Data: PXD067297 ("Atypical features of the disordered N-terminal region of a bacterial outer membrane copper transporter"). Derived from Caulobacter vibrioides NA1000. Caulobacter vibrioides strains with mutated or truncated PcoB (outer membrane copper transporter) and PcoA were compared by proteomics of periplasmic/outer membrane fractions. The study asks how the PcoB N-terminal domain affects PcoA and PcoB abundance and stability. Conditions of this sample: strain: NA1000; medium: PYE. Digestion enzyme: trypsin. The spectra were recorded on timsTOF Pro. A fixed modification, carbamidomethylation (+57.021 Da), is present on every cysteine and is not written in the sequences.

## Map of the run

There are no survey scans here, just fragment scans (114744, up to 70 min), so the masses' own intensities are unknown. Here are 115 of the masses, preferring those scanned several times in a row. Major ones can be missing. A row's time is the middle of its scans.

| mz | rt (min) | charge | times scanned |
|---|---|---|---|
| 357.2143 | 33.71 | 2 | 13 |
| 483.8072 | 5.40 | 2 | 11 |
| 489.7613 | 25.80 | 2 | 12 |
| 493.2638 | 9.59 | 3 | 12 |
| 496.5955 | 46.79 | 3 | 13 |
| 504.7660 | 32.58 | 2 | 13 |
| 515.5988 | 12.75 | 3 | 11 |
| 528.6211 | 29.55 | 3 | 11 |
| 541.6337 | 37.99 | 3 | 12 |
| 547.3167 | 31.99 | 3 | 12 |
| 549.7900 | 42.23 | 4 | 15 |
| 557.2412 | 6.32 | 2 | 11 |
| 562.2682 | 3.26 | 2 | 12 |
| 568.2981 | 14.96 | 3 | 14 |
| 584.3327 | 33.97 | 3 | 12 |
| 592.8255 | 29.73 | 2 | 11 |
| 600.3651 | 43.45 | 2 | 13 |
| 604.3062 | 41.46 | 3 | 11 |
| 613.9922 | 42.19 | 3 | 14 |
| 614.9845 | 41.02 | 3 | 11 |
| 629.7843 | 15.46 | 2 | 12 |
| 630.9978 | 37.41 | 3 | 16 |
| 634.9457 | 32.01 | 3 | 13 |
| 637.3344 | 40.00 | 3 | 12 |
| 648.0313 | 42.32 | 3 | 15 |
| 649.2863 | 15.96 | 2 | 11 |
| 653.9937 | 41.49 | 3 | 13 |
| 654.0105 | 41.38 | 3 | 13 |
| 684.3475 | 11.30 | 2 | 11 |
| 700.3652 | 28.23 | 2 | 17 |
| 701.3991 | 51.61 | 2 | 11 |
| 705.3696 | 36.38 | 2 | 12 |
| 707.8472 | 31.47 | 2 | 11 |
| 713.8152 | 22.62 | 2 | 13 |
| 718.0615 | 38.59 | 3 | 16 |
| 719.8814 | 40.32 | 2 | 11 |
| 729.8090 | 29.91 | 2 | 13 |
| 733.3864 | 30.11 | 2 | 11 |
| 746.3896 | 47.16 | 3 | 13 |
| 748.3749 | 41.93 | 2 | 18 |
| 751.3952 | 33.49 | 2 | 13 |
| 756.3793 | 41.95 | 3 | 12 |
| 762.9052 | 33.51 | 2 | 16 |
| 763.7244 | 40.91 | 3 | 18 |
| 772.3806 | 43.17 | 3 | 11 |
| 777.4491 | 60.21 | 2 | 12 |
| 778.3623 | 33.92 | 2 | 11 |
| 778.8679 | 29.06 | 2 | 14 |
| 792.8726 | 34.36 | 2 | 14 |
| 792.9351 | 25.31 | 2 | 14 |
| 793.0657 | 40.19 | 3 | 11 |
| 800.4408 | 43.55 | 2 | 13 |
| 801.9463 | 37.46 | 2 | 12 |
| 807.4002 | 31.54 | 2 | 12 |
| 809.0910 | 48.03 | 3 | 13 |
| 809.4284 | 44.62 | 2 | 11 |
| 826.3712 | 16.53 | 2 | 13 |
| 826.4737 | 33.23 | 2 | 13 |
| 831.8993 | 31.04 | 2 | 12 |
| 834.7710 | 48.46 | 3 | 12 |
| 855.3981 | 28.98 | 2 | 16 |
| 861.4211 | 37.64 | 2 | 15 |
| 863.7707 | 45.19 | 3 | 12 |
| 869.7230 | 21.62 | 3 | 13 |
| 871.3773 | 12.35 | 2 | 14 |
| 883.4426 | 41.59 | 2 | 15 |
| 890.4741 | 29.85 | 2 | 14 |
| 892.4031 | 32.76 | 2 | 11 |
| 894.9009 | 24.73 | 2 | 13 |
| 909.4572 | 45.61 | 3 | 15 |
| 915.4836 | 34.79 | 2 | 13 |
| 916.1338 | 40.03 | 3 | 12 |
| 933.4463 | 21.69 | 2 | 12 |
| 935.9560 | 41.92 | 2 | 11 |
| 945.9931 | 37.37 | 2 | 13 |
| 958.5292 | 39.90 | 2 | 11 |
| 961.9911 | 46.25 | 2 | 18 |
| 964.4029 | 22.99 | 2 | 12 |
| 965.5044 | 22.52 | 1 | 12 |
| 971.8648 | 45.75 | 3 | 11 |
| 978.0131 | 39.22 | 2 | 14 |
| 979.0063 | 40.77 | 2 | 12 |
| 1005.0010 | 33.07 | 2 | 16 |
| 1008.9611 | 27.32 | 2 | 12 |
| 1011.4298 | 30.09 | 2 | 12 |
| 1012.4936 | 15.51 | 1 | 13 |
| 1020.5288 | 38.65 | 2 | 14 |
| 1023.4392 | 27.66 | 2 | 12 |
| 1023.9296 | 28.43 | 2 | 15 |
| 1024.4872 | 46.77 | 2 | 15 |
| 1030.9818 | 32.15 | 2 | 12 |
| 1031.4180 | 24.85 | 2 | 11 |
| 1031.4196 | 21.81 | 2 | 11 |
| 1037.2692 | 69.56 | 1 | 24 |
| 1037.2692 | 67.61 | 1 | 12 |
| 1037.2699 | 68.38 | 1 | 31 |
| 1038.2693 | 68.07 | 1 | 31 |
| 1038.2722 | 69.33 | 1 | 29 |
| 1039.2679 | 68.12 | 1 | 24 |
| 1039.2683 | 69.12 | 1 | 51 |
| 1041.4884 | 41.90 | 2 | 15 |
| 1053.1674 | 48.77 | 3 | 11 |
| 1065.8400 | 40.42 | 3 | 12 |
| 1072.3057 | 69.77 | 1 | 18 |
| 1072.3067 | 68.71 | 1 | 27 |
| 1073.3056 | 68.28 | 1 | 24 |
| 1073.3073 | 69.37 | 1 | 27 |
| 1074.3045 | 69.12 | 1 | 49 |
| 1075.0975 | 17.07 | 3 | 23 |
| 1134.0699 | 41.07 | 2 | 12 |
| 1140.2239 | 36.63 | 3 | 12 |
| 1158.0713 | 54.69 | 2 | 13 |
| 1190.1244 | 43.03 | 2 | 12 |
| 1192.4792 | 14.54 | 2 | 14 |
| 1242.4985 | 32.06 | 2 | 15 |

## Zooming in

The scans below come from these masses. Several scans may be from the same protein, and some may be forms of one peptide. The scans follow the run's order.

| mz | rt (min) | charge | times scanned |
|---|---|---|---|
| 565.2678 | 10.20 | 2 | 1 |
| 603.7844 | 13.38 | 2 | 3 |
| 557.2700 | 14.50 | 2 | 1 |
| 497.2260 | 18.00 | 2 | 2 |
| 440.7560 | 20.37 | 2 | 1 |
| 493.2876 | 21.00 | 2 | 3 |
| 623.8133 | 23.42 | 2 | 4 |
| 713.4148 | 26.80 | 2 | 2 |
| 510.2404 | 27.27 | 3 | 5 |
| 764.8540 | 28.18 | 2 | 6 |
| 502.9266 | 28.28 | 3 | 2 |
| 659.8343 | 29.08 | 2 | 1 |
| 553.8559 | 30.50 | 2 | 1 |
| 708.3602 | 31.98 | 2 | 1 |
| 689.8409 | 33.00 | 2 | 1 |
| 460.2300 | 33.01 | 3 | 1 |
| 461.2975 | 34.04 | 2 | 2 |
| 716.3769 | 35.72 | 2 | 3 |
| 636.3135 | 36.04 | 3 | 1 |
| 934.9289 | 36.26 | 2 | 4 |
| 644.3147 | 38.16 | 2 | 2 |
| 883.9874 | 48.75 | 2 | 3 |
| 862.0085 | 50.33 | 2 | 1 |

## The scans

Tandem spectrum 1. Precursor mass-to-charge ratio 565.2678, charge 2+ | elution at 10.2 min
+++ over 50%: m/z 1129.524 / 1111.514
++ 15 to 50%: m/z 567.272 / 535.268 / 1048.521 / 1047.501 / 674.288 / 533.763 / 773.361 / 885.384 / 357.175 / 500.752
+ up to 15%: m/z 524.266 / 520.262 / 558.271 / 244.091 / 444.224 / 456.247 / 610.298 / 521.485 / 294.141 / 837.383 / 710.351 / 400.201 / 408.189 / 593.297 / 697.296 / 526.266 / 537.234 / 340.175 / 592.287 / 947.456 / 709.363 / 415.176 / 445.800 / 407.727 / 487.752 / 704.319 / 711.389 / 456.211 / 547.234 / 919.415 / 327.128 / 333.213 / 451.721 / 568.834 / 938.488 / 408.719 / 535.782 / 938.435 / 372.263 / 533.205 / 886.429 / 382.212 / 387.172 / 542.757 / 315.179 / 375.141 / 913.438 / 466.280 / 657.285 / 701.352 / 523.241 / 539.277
Proposed peptide: ENLVHENM[+15.9949]K (very strong)
Protein: NADP-dependent malic enzyme (CCNA_03663, A0A0H3CFK2)
Fragment ions: 1129.524 precursor; 674.288 y5; 773.361 y6; 357.175 b3; 500.752 y8²⁺; 244.091 b2; 456.247 b4; 294.141 y2; 408.189 y3; 593.297 b5; 537.234 y4; 709.363 y6-CH4SO; 704.319 b6-H2O; 886.429 y7

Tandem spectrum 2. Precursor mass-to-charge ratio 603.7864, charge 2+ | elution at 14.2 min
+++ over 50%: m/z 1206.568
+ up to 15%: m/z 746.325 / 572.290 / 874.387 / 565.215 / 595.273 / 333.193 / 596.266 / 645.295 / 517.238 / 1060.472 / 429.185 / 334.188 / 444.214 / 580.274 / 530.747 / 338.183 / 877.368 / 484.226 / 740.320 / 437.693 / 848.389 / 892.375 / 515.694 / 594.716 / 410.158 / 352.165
Proposed peptide: GRTEGMNQWK (strong)
Protein: NADP-dependent malic enzyme (CCNA_03663, A0A0H3CFK2)
Fragment ions: 1206.568 precursor; 746.325 b7; 874.387 b8; 595.273 precursor-NH3²⁺; 333.193 y2; 1060.472 b9; 429.185 b8-NH3²⁺; 444.214 b4; 437.693 b8²⁺

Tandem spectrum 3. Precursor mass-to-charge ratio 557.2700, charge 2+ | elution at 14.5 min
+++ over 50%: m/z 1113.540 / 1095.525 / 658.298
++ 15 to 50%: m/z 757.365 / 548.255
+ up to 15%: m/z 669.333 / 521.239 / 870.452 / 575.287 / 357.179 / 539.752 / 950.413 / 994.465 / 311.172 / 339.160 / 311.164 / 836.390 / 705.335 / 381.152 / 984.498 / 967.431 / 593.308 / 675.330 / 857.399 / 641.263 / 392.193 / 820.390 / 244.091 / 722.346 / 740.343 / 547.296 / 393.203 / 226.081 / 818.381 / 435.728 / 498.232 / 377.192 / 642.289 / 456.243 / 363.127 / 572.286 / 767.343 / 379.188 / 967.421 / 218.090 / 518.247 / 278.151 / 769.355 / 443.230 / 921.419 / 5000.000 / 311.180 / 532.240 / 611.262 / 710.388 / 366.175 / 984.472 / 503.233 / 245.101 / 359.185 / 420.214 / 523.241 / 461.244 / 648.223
Compared with scan 1, the neutral mass is about 16.00 Da lighter. Shared peaks include that scan's b2, b3, b4 and b5. Moved by the same mass: that scan's y2 to 278.151, y3 to 392.193, y4 to 521.239, y5 to 658.298, y6 to 757.365.
Proposed peptide: ENLVHENMK (very strong)
Protein: NADP-dependent malic enzyme (CCNA_03663, A0A0H3CFK2)
Fragment ions: 1113.540 precursor; 658.298 y5; 757.365 y6; 521.239 y4; 870.452 y7; 575.287 b5-H2O; 357.179 b3; 950.413 b8-NH3; 339.160 b3-H2O; 836.390 b7; 381.152 int(HEN); 984.498 y8; 967.431 b8; 593.308 b5; 641.263 y5-NH3; 392.193 y3; 244.091 b2; 722.346 b6; 740.343 y6-NH3; 226.081 b2-H2O; 818.381 b7-H2O; 435.728 y7²⁺; 456.243 b4; 379.188 y6²⁺; 278.151 y2; 366.175 int(VHE); 503.233 y4-H2O

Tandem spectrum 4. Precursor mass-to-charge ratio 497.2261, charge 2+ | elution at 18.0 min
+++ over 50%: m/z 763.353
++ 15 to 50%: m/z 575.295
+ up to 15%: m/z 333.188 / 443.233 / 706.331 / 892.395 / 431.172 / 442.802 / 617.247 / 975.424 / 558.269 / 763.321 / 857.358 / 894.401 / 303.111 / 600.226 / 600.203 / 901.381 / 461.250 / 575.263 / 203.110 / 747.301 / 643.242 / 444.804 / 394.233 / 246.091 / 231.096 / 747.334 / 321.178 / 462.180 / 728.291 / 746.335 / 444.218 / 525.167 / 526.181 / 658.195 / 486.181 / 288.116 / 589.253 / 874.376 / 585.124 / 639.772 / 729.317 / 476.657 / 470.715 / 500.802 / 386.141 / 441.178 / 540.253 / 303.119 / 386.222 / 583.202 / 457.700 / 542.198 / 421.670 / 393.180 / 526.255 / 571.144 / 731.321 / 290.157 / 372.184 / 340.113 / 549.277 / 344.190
Proposed peptide: TEGMNQWK (very strong)
Protein: NADP-dependent malic enzyme (CCNA_03663, A0A0H3CFK2)
Fragment ions: 763.353 y6; 575.295 y4; 333.188 y2; 706.331 y5; 892.395 y7; 431.172 int(GMNQ); 558.269 y4-NH3; 303.111 int(GMN); 461.250 y3; 643.242 b6-H2O; 246.091 int(MN); 231.096 b2; 746.335 y6-NH3; 444.218 y3-NH3; 288.116 b3; 874.376 y7-H2O

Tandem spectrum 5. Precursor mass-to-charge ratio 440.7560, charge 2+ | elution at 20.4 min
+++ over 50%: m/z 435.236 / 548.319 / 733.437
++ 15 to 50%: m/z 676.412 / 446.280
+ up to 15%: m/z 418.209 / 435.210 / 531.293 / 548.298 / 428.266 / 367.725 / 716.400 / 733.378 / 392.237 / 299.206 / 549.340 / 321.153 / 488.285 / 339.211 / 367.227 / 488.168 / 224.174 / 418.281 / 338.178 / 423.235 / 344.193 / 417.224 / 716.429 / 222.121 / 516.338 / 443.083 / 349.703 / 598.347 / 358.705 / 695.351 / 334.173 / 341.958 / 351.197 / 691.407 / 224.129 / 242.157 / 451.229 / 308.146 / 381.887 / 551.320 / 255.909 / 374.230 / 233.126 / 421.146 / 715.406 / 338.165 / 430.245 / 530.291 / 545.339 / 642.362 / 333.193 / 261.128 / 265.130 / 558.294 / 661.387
Proposed peptide: FGKLPYR (very strong)
Protein: UDP-galactopyranose mutase (CCNA_00465, A0A0H3C4Q9)
Fragment ions: 435.236 y3; 548.319 y4; 733.437 y6; 676.412 y5; 446.280 b4; 418.209 y3-NH3; 531.293 y4-NH3; 428.266 b4-H2O; 716.400 y6-NH3; 299.206 int(GKL); 321.153 y2-NH3; 367.227 y6²⁺; 418.281 a4; 338.178 y2; 417.224 y3-H2O; 358.705 y6-NH3²⁺; 333.193 b3

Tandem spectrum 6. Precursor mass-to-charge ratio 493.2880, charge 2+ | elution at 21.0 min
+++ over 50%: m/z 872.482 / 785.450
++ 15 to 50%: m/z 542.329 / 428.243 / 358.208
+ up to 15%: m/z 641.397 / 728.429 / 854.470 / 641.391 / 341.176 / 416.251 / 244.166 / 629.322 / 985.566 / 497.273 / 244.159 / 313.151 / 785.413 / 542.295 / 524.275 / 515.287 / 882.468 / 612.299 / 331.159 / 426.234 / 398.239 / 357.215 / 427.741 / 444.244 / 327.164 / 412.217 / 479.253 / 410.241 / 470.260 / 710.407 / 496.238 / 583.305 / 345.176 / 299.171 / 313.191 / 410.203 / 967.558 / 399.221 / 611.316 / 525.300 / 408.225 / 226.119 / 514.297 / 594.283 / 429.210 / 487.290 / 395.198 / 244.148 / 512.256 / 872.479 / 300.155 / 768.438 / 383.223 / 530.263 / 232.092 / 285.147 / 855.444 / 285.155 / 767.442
Proposed peptide: ISGSVLANPK (very strong)
Protein: NADP-dependent malic enzyme (CCNA_03663, A0A0H3CFK2)
Fragment ions: 872.482 y9; 785.450 y8; 542.329 y5; 358.208 y3; 641.397 y6; 728.429 y7; 854.470 y9-H2O; 416.251 a5; 244.166 y2; 985.566 precursor; 331.159 int(SGSV); 426.234 b5-H2O; 398.239 int(VLAN); 357.215 int(GSVL); 427.741 y9-H2O²⁺; 444.244 b5; 327.164 b4-H2O; 412.217 y4-NH3; 345.176 b4; 299.171 int(LAN); 525.300 y5-NH3; 232.092 int(SGS); 767.442 y8-H2O

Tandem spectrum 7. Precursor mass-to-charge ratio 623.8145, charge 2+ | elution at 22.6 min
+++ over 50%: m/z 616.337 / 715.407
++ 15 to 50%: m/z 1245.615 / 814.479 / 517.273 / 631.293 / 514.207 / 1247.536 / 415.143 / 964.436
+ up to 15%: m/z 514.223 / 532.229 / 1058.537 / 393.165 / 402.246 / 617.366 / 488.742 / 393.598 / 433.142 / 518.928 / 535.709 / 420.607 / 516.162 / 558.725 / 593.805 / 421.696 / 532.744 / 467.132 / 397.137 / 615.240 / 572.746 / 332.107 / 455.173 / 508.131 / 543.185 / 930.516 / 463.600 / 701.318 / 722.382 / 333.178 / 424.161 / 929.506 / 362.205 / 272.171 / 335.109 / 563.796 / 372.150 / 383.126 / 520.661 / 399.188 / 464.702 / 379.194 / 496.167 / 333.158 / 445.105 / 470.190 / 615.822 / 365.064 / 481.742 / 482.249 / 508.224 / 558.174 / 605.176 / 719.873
Proposed peptide: TSEDVVVN[+0.9840]AVGR (very strong)
Protein: UDP-galactopyranose mutase (CCNA_00465, A0A0H3C4Q9)
Fragment ions: 616.337 y6; 715.407 y7; 814.479 y8; 517.273 y5; 631.293 b6; 514.207 b5-H2O; 415.143 b4-H2O; 532.229 b5; 1058.537 y10; 402.246 y4; 332.107 int(SED); 930.516 y9+i; 929.506 y9

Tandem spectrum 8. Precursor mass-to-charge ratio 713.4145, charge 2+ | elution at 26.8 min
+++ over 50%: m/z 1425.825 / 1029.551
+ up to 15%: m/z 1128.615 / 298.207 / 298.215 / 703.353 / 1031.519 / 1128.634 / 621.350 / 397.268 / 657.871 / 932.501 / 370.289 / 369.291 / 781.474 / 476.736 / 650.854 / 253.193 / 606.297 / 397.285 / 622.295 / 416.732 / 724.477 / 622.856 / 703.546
Proposed peptide: IAIVPTKPMATQR (very strong)
Protein: NADP-dependent malic enzyme (CCNA_03663, A0A0H3CFK2)
Fragment ions: 1425.825 precursor; 1029.551 y9; 1128.615 y10; 298.215 b3; 703.353 y6; 621.350 y11²⁺; 932.501 y8; 606.297 y5; 397.285 b4

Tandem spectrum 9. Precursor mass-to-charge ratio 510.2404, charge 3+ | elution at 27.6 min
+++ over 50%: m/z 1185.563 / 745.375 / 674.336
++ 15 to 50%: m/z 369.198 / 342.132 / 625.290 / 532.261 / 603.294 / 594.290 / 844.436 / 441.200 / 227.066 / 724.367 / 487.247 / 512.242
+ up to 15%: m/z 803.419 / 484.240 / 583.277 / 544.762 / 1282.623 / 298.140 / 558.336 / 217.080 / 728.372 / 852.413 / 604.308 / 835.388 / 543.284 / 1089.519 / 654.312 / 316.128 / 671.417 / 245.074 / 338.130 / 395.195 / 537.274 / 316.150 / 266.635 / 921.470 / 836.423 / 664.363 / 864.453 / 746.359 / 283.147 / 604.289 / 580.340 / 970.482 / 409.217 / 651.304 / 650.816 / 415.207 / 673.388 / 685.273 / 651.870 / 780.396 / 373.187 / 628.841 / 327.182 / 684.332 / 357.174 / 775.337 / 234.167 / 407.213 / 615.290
Proposed peptide: EDVPDEVAAAYHGR (very strong)
Protein: NADP-dependent malic enzyme (CCNA_03663, A0A0H3CFK2)
Fragment ions: 1185.563 y11; 745.375 y7; 674.336 y6; 369.198 y3; 342.132 int(PDE); 532.261 y4; 603.294 y5; 844.436 y8; 441.200 b4; 227.066 b2-H2O; 487.247 y9²⁺; 544.762 y10²⁺; 217.080 a2; 245.074 b2; 316.150 a3; 266.635 y4²⁺; 685.273 b6; 373.187 y7²⁺

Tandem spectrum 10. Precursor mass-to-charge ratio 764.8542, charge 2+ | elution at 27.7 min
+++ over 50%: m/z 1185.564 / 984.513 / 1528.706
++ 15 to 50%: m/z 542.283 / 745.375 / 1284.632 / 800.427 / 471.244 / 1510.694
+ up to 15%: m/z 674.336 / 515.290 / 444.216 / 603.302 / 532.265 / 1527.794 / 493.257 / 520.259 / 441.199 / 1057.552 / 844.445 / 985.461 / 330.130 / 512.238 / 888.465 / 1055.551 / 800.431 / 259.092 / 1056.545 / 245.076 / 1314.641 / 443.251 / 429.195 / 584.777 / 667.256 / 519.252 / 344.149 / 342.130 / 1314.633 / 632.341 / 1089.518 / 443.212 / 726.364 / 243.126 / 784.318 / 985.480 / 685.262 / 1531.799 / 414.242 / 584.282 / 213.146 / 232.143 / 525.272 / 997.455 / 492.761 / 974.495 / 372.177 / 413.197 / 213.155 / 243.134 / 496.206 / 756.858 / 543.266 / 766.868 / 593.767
Same neutral mass as scan 9, in a different charge state and at about the same time. The peaks in common include that scan's b4, b6, y4, y5, y6, y7, y8 and y11.
Proposed peptide: EDVPDEVAAAYHGR (very strong)
Protein: NADP-dependent malic enzyme (CCNA_03663, A0A0H3CFK2)
Fragment ions: 1185.564 y11; 1528.706 precursor; 745.375 y7; 1284.632 y12; 674.336 y6; 603.302 y5; 532.265 y4; 441.199 b4; 844.445 y8; 512.238 int(PDEVA); 245.076 b2; 584.777 y11-NH3²⁺; 667.256 b6-H2O; 344.149 b3; 342.130 int(PDE); 685.262 b6; 584.282 y11-H2O²⁺; 232.143 y2; 997.455 b10
Probably mixed in: VLEEAPSPALSAEGR, charge 2, m/z 763.39; its peaks: 471.244 b4; 519.252 y5; 542.283 b5; 632.341 y6; 726.364 b7; 800.427 y8; 984.513 y10; 1055.551 y11

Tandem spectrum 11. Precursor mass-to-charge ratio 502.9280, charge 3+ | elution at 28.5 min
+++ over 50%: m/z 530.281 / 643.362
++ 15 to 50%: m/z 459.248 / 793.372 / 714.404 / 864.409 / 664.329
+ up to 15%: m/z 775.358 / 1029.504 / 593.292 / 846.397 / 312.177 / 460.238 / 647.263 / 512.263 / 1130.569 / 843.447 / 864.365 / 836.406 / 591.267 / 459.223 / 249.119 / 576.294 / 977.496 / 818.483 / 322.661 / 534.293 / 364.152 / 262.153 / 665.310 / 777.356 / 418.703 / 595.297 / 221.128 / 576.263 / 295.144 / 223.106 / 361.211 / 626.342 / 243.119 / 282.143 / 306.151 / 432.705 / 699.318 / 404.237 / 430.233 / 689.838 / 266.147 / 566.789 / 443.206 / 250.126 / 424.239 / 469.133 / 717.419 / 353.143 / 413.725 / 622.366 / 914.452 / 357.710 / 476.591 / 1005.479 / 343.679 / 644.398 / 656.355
Proposed peptide: KTFTDAEALAFHR (very strong)
Protein: NADP-dependent malic enzyme (CCNA_03663, A0A0H3CFK2)
Fragment ions: 530.281 y4; 643.362 y5; 459.248 y3; 793.372 b7; 714.404 y6; 864.409 b8; 664.329 b6; 775.358 b7-H2O; 1029.504 y9; 593.292 b5; 846.397 b8-H2O; 312.177 y2; 1130.569 y10; 843.447 y7; 977.496 b9; 364.152 int(FTD); 576.263 b5-NH3; 626.342 y5-NH3; 432.705 b8²⁺; 689.838 y12²⁺; 357.710 y6²⁺

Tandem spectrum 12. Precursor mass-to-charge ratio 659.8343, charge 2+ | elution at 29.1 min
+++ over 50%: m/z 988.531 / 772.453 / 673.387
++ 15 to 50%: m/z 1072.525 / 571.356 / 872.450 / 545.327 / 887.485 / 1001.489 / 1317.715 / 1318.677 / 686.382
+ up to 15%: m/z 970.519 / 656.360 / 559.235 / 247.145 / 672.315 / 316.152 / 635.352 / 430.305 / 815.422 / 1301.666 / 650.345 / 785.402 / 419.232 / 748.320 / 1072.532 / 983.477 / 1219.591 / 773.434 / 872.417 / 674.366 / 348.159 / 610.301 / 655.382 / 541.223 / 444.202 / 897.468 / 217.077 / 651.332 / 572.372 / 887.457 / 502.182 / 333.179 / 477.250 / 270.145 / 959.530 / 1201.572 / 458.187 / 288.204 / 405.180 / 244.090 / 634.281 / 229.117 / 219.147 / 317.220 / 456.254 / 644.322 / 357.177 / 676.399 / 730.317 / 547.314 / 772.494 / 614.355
Proposed peptide: VFAEGEDPSVIR (very strong)
Protein: NADP-dependent malic enzyme (CCNA_03663, A0A0H3CFK2)
Fragment ions: 1072.525 y10; 571.356 y5; 872.450 y8; 1001.489 y9; 686.382 y6; 247.145 b2; 815.422 y7; 748.320 b7; 983.477 y9-H2O; 1219.591 y11; 610.301 y11²⁺; 1201.572 y11-H2O; 288.204 y2; 405.180 int(FAEG); 219.147 a2

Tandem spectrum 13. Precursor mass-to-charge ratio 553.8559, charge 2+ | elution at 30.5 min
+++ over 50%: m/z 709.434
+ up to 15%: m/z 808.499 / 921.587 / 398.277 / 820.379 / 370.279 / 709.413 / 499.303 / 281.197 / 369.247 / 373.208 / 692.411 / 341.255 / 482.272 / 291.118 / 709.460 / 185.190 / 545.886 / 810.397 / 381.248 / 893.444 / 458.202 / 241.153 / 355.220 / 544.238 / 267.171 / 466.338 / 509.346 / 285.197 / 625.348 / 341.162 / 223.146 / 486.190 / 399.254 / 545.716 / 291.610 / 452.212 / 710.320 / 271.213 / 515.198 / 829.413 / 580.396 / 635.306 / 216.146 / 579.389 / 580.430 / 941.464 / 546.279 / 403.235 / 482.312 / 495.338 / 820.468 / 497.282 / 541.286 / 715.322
Proposed peptide: GKLVPIPINR (very strong)
Protein: UDP-galactopyranose mutase (CCNA_00465, A0A0H3C4Q9)
Fragment ions: 709.434 y6; 808.499 y7; 921.587 y8; 398.277 b4; 370.279 a4; 499.303 y4; 281.197 b3-H2O; 692.411 y6-NH3; 341.255 int(KLV); 482.272 y4-NH3; 381.248 b4-NH3; 355.220 y6²⁺; 271.213 a3; 495.338 b5

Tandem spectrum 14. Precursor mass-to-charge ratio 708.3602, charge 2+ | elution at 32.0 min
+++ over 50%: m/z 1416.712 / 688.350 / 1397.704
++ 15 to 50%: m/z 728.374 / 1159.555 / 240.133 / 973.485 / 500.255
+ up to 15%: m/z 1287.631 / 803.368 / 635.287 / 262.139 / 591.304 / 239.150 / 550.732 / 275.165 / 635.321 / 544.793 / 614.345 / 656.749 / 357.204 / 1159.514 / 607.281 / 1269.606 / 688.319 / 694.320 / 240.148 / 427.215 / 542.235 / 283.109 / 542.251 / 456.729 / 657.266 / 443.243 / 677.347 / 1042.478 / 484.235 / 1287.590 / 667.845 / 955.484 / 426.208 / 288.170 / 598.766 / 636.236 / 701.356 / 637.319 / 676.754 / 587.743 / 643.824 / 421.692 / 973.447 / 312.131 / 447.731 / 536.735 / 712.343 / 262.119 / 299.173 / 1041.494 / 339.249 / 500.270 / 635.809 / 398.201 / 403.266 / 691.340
Proposed peptide: KQWGLDPSELDK (very strong)
Protein: UDP-galactopyranose mutase (CCNA_00465, A0A0H3C4Q9)
Fragment ions: 688.350 y6; 728.374 b6; 1159.555 y10; 240.133 b2-NH3; 973.485 y9; 500.255 b4; 1287.631 y11; 803.368 y7; 262.139 y2; 591.304 y5; 239.150 b2-H2O; 635.321 b11²⁺; 1269.606 b11; 427.215 int(PSEL); 456.729 b8²⁺; 443.243 b3; 955.484 y9-H2O; 426.208 b3-NH3; 447.731 b8-H2O²⁺; 1041.494 b9; 635.809 y11-NH3²⁺

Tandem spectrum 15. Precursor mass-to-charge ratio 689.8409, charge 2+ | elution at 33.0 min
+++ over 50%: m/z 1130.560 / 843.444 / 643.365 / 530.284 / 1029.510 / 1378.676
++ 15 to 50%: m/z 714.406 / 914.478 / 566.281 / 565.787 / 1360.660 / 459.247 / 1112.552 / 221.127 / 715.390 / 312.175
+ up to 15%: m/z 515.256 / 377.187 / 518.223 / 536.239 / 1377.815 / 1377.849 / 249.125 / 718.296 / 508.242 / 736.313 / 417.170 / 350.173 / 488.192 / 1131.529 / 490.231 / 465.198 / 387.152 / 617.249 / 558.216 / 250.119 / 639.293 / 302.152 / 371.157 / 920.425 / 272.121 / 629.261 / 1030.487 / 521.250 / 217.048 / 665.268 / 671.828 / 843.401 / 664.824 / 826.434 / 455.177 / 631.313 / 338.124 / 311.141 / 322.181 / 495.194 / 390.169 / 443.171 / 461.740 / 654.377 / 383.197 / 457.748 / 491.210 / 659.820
Against scan 11, the neutral mass is about 128.09 Da lighter. Shared peaks include scan 11's y2, y3, y4, y5, y6, y7, y9 and y10. Shifted by that mass: that scan's b5 to 465.198 (b4 here), b6 to 536.239 (b5 here), b7 to 665.268 (b6 here), b8 to 736.313 (b7 here).
Proposed peptide: TFTDAEALAFHR (very strong)
Protein: NADP-dependent malic enzyme (CCNA_03663, A0A0H3CFK2)
Fragment ions: 1130.560 y10; 843.444 y7; 643.365 y5; 530.284 y4; 1029.510 y9; 1378.676 precursor; 714.406 y6; 914.478 y8; 565.787 y10²⁺; 459.247 y3; 1112.552 y10-H2O; 221.127 a2; 312.175 y2; 515.256 y9²⁺; 518.223 b5-H2O; 536.239 b5; 249.125 b2; 718.296 b7-H2O; 508.242 a5; 736.313 b7; 350.173 b3; 465.198 b4; 387.152 int(DAEA); 920.425 b9; 665.268 b6; 826.434 y7-NH3; 322.181 a3; 457.748 y8²⁺

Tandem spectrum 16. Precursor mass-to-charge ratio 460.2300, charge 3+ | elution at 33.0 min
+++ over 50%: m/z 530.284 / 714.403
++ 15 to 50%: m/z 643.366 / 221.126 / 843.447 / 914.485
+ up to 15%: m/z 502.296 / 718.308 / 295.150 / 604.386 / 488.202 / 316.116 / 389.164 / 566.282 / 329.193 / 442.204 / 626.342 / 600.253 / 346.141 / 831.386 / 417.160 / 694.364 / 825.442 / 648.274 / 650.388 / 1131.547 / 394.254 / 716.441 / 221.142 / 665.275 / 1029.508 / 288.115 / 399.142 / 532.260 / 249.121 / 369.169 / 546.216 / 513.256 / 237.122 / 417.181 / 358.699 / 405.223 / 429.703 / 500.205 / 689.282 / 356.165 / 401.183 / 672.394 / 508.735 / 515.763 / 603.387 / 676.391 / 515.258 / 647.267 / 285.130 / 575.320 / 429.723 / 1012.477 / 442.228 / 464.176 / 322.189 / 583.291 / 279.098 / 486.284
Same neutral mass as scan 15, in a different charge state and at about the same time. The peaks in common include scan 15's b6, y4, y5, y6, y7, y8, y9 and y9²⁺.
Proposed peptide: TFTDAEALAFHR (very strong)
Protein: NADP-dependent malic enzyme (CCNA_03663, A0A0H3CFK2)
Fragment ions: 530.284 y4; 714.403 y6; 643.366 y5; 221.126 a2; 843.447 y7; 914.485 y8; 718.308 b7-H2O; 295.150 y2-NH3; 626.342 y5-NH3; 831.386 b8-H2O; 417.160 int(TDAE); 825.442 y7-H2O; 665.275 b6; 1029.508 y9; 249.121 b2; 513.256 y4-NH3; 515.763 y9²⁺+i; 515.258 y9²⁺; 647.267 b6-H2O; 1012.477 y9-NH3; 322.189 y5²⁺

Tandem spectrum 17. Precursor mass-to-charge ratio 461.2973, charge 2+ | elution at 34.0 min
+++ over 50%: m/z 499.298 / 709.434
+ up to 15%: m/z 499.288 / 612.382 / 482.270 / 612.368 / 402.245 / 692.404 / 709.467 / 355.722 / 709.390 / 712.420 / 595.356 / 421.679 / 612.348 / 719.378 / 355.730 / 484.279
Proposed peptide: LVPIPINR (very strong)
Protein: UDP-galactopyranose mutase (CCNA_00465, A0A0H3C4Q9)
Fragment ions: 499.298 y4; 709.434 y6; 612.382 y5; 482.270 y4-NH3; 402.245 y3; 692.404 y6-NH3; 595.356 y5-NH3

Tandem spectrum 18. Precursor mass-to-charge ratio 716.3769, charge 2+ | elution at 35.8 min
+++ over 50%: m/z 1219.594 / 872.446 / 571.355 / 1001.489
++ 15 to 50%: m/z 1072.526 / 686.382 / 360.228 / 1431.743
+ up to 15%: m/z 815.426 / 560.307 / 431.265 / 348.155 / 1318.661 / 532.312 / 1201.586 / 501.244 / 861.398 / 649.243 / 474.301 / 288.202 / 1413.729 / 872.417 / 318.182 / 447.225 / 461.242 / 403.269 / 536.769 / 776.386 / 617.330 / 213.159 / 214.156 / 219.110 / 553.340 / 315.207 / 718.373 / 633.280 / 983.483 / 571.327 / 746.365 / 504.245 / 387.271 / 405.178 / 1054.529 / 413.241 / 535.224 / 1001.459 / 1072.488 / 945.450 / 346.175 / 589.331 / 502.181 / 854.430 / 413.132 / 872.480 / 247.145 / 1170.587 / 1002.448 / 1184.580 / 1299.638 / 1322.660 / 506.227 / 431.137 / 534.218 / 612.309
Compared with scan 12, this peptide measures about 113.09 Da heavier. The peaks in common include scan 12's y2, y5, y6, y7, y8, y9, y10 and y11. Moved by the same mass: scan 12's b2 to 360.228 (b3 here), b7 to 861.398 (b8 here).
Proposed peptide: IVFAEGEDPSVIR (very strong)
Protein: NADP-dependent malic enzyme (CCNA_03663, A0A0H3CFK2)
Fragment ions: 1219.594 y11; 872.446 y8; 571.355 y5; 1001.489 y9; 1072.526 y10; 686.382 y6; 360.228 b3; 1431.743 precursor; 815.426 y7; 560.307 b5; 431.265 b4; 348.155 int(FAE); 1318.661 y12; 532.312 a5; 1201.586 y11-H2O; 501.244 y9²⁺; 861.398 b8; 474.301 y4; 288.202 y2; 318.182 int(VFA); 447.225 int(VFAE); 403.269 a4; 536.769 y10²⁺; 617.330 b6; 213.159 b2; 219.110 int(FA); 553.340 y5-H2O; 718.373 a7; 983.483 y9-H2O; 746.365 b7; 387.271 y3; 405.178 int(FAEG); 589.331 a6; 854.430 y8-H2O; 247.145 int(VF); 431.137 int(EGED)

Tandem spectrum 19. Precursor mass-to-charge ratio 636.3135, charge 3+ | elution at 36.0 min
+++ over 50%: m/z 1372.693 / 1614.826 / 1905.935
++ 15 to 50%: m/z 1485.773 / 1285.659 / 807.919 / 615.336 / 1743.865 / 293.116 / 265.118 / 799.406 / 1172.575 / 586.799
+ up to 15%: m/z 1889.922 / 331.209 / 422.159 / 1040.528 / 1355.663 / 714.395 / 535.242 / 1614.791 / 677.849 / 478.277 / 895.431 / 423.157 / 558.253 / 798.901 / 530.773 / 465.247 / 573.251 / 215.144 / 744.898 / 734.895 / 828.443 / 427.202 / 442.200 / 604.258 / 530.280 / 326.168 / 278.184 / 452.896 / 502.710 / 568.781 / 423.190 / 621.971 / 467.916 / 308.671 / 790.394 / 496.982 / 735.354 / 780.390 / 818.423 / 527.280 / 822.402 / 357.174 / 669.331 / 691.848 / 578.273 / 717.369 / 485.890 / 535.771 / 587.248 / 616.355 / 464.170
Proposed peptide: YEELSLNETNVHFVGR (very strong)
Protein: UDP-galactopyranose mutase (CCNA_00465, A0A0H3C4Q9)
Fragment ions: 1372.693 y12; 1614.826 y14; 1485.773 y13; 1285.659 y11; 807.919 y14²⁺; 615.336 y5; 1743.865 y15; 293.116 b2; 265.118 a2; 799.406 y14-NH3²⁺; 1172.575 y10; 586.799 y10²⁺; 331.209 y3; 422.159 b3; 1040.528 y9-H2O; 1355.663 y12-NH3; 714.395 y6; 535.242 b4; 677.849 y12-H2O²⁺; 478.277 y4; 798.901 y14-H2O²⁺; 465.247 y8²⁺; 734.895 y13-NH3²⁺; 828.443 y7; 604.258 b5-H2O; 735.354 b6; 357.174 int(LNE); 578.273 y10-NH3²⁺

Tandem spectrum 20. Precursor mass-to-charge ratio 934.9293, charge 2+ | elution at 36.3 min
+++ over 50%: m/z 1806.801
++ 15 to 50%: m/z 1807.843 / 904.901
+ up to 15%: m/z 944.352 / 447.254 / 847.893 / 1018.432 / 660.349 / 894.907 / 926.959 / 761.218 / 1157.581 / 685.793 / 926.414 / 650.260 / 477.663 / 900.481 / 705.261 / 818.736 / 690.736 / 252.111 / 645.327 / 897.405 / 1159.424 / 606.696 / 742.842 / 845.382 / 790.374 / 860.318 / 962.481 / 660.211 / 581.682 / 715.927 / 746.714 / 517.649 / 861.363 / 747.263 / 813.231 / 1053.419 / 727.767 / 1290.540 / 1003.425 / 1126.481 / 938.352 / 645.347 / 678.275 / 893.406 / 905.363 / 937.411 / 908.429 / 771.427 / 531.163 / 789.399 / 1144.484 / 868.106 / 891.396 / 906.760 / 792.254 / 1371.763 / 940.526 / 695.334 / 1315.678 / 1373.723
Proposed peptide: no confident match

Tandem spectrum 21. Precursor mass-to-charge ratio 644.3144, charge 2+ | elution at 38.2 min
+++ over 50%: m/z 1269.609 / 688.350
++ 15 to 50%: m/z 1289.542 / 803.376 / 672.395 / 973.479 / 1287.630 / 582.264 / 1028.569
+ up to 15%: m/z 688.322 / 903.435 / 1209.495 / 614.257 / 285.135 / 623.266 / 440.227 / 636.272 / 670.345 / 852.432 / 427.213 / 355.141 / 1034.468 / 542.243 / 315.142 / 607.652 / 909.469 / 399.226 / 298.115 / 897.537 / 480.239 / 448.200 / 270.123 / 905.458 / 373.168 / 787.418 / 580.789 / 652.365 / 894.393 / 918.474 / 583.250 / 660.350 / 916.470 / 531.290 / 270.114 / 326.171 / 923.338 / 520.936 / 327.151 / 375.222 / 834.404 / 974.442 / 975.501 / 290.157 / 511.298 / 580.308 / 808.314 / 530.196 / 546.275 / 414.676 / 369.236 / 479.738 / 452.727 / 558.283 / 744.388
Compared with scan 14, the neutral mass is about 128.09 Da lighter. Recurring here: that scan's y6, y7 and y9.
Proposed peptide: QWGLDPSELDK (very strong)
Protein: UDP-galactopyranose mutase (CCNA_00465, A0A0H3C4Q9)
Fragment ions: 688.350 y6; 803.376 y7; 973.479 y9; 582.264 b5-H2O; 670.345 y6-H2O; 355.141 b3-NH3; 542.243 int(PSELD); 315.142 b2; 298.115 b2-NH3; 583.250 b5-NH3; 326.171 int(LDP); 375.222 y3

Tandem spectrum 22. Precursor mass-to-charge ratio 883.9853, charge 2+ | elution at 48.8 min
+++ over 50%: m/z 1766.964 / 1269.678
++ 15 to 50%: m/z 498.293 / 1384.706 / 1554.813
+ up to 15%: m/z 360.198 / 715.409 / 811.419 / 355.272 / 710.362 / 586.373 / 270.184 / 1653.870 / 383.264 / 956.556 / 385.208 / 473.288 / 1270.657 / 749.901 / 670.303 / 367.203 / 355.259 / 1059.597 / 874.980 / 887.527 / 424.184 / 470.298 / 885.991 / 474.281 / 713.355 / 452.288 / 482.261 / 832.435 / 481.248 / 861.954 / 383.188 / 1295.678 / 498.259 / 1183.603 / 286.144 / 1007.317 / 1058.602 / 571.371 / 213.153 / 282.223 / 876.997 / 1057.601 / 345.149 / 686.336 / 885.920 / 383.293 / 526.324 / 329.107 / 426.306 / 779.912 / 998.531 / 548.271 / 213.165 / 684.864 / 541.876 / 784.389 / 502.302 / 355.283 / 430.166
Proposed peptide: LVGLDPDTAGLEIINAR (very strong)
Protein: NADP-dependent malic enzyme (CCNA_03663, A0A0H3CFK2)
Fragment ions: 1766.964 precursor; 1269.678 y12; 498.293 b5; 1384.706 y13; 1554.813 y15; 360.198 y3; 715.409 y6; 811.419 b8; 355.272 a4; 710.362 b7; 586.373 y5; 270.184 b3; 1653.870 y16; 383.264 b4; 956.556 y9; 385.208 int(VGLD); 473.288 y4; 874.980 precursor-H2O²⁺; 470.298 a5; 1058.602 y10+i; 1057.601 y10

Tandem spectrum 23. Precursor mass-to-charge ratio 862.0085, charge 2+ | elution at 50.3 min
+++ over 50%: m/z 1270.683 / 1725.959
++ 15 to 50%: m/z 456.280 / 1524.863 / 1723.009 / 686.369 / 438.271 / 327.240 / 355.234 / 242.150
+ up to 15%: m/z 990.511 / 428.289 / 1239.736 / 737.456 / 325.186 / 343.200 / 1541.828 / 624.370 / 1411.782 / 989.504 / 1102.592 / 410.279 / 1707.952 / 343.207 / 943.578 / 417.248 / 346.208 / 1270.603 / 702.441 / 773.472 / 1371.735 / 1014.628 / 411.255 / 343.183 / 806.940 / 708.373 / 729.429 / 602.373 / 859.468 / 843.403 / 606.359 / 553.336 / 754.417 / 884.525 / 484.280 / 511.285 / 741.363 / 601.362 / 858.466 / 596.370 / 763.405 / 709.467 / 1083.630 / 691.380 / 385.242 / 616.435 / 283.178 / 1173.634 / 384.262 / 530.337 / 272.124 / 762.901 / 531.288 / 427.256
Proposed peptide: VVLN[+0.9840]GPGAAGIASLELIK (strong)
Protein: NADP-dependent malic enzyme (CCNA_03663, A0A0H3CFK2)
Fragment ions: 456.280 a5; 1524.863 y16; 1723.009 precursor; 1239.736 y13; 1411.782 y15; 943.578 y9; 702.441 y6; 773.472 y7; 1014.628 y10; 754.417 y16-NH3²⁺; 484.280 b5; 763.405 b9-NH3; 691.380 b8-H2O; 427.256 b4

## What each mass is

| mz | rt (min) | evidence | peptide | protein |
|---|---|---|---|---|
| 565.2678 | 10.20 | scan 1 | ENLVHENM[+15.9949]K | NADP-dependent malic enzyme (A0A0H3CFK2) |
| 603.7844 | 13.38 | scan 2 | GRTEGMNQWK | NADP-dependent malic enzyme (A0A0H3CFK2) |
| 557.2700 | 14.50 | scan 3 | ENLVHENMK | NADP-dependent malic enzyme (A0A0H3CFK2) |
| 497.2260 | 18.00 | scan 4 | TEGMNQWK | NADP-dependent malic enzyme (A0A0H3CFK2) |
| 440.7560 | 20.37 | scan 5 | FGKLPYR | UDP-galactopyranose mutase (A0A0H3C4Q9) |
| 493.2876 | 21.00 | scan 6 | ISGSVLANPK | NADP-dependent malic enzyme (A0A0H3CFK2) |
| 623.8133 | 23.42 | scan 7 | TSEDVVVN[+0.9840]AVGR | UDP-galactopyranose mutase (A0A0H3C4Q9) |
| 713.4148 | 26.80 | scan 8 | IAIVPTKPMATQR | NADP-dependent malic enzyme (A0A0H3CFK2) |
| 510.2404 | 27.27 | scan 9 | EDVPDEVAAAYHGR | NADP-dependent malic enzyme (A0A0H3CFK2) |
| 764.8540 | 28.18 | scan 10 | EDVPDEVAAAYHGR | NADP-dependent malic enzyme (A0A0H3CFK2) |
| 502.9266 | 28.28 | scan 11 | KTFTDAEALAFHR | NADP-dependent malic enzyme (A0A0H3CFK2) |
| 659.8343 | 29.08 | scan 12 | VFAEGEDPSVIR | NADP-dependent malic enzyme (A0A0H3CFK2) |
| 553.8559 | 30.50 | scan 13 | GKLVPIPINR | UDP-galactopyranose mutase (A0A0H3C4Q9) |
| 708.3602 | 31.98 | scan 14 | KQWGLDPSELDK | UDP-galactopyranose mutase (A0A0H3C4Q9) |
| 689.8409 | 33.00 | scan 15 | TFTDAEALAFHR | NADP-dependent malic enzyme (A0A0H3CFK2) |
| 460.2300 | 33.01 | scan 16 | TFTDAEALAFHR | NADP-dependent malic enzyme (A0A0H3CFK2) |
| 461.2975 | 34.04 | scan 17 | LVPIPINR | UDP-galactopyranose mutase (A0A0H3C4Q9) |
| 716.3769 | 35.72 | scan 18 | IVFAEGEDPSVIR | NADP-dependent malic enzyme (A0A0H3CFK2) |
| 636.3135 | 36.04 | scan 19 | YEELSLNETNVHFVGR | UDP-galactopyranose mutase (A0A0H3C4Q9) |
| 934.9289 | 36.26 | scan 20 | unknown | - |
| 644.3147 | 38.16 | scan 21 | QWGLDPSELDK | UDP-galactopyranose mutase (A0A0H3C4Q9) |
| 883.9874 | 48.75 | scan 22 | LVGLDPDTAGLEIINAR | NADP-dependent malic enzyme (A0A0H3CFK2) |
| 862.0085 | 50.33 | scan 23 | VVLN[+0.9840]GPGAAGIASLELIK | NADP-dependent malic enzyme (A0A0H3CFK2) |

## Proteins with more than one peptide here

- Scans 1, 2, 3, 4, 6, 8, 9, 10, 11, 12, 15, 16, 18, 22 and 23: 12 peptides of NADP-dependent malic enzyme (CCNA_03663, A0A0H3CFK2). These scans cover residues 12-24, 31-43, 200-217, 238-247, 366-379, 443-452, 454-466 and 485-510 of its 766 residues.
- Scans 5, 7, 13, 14, 17, 19 and 21: 7 peptides of UDP-galactopyranose mutase (CCNA_00465, A0A0H3C4Q9). These scans cover residues 95-104, 137-148, 161-172, 248-254 and 329-344 of its 370 residues.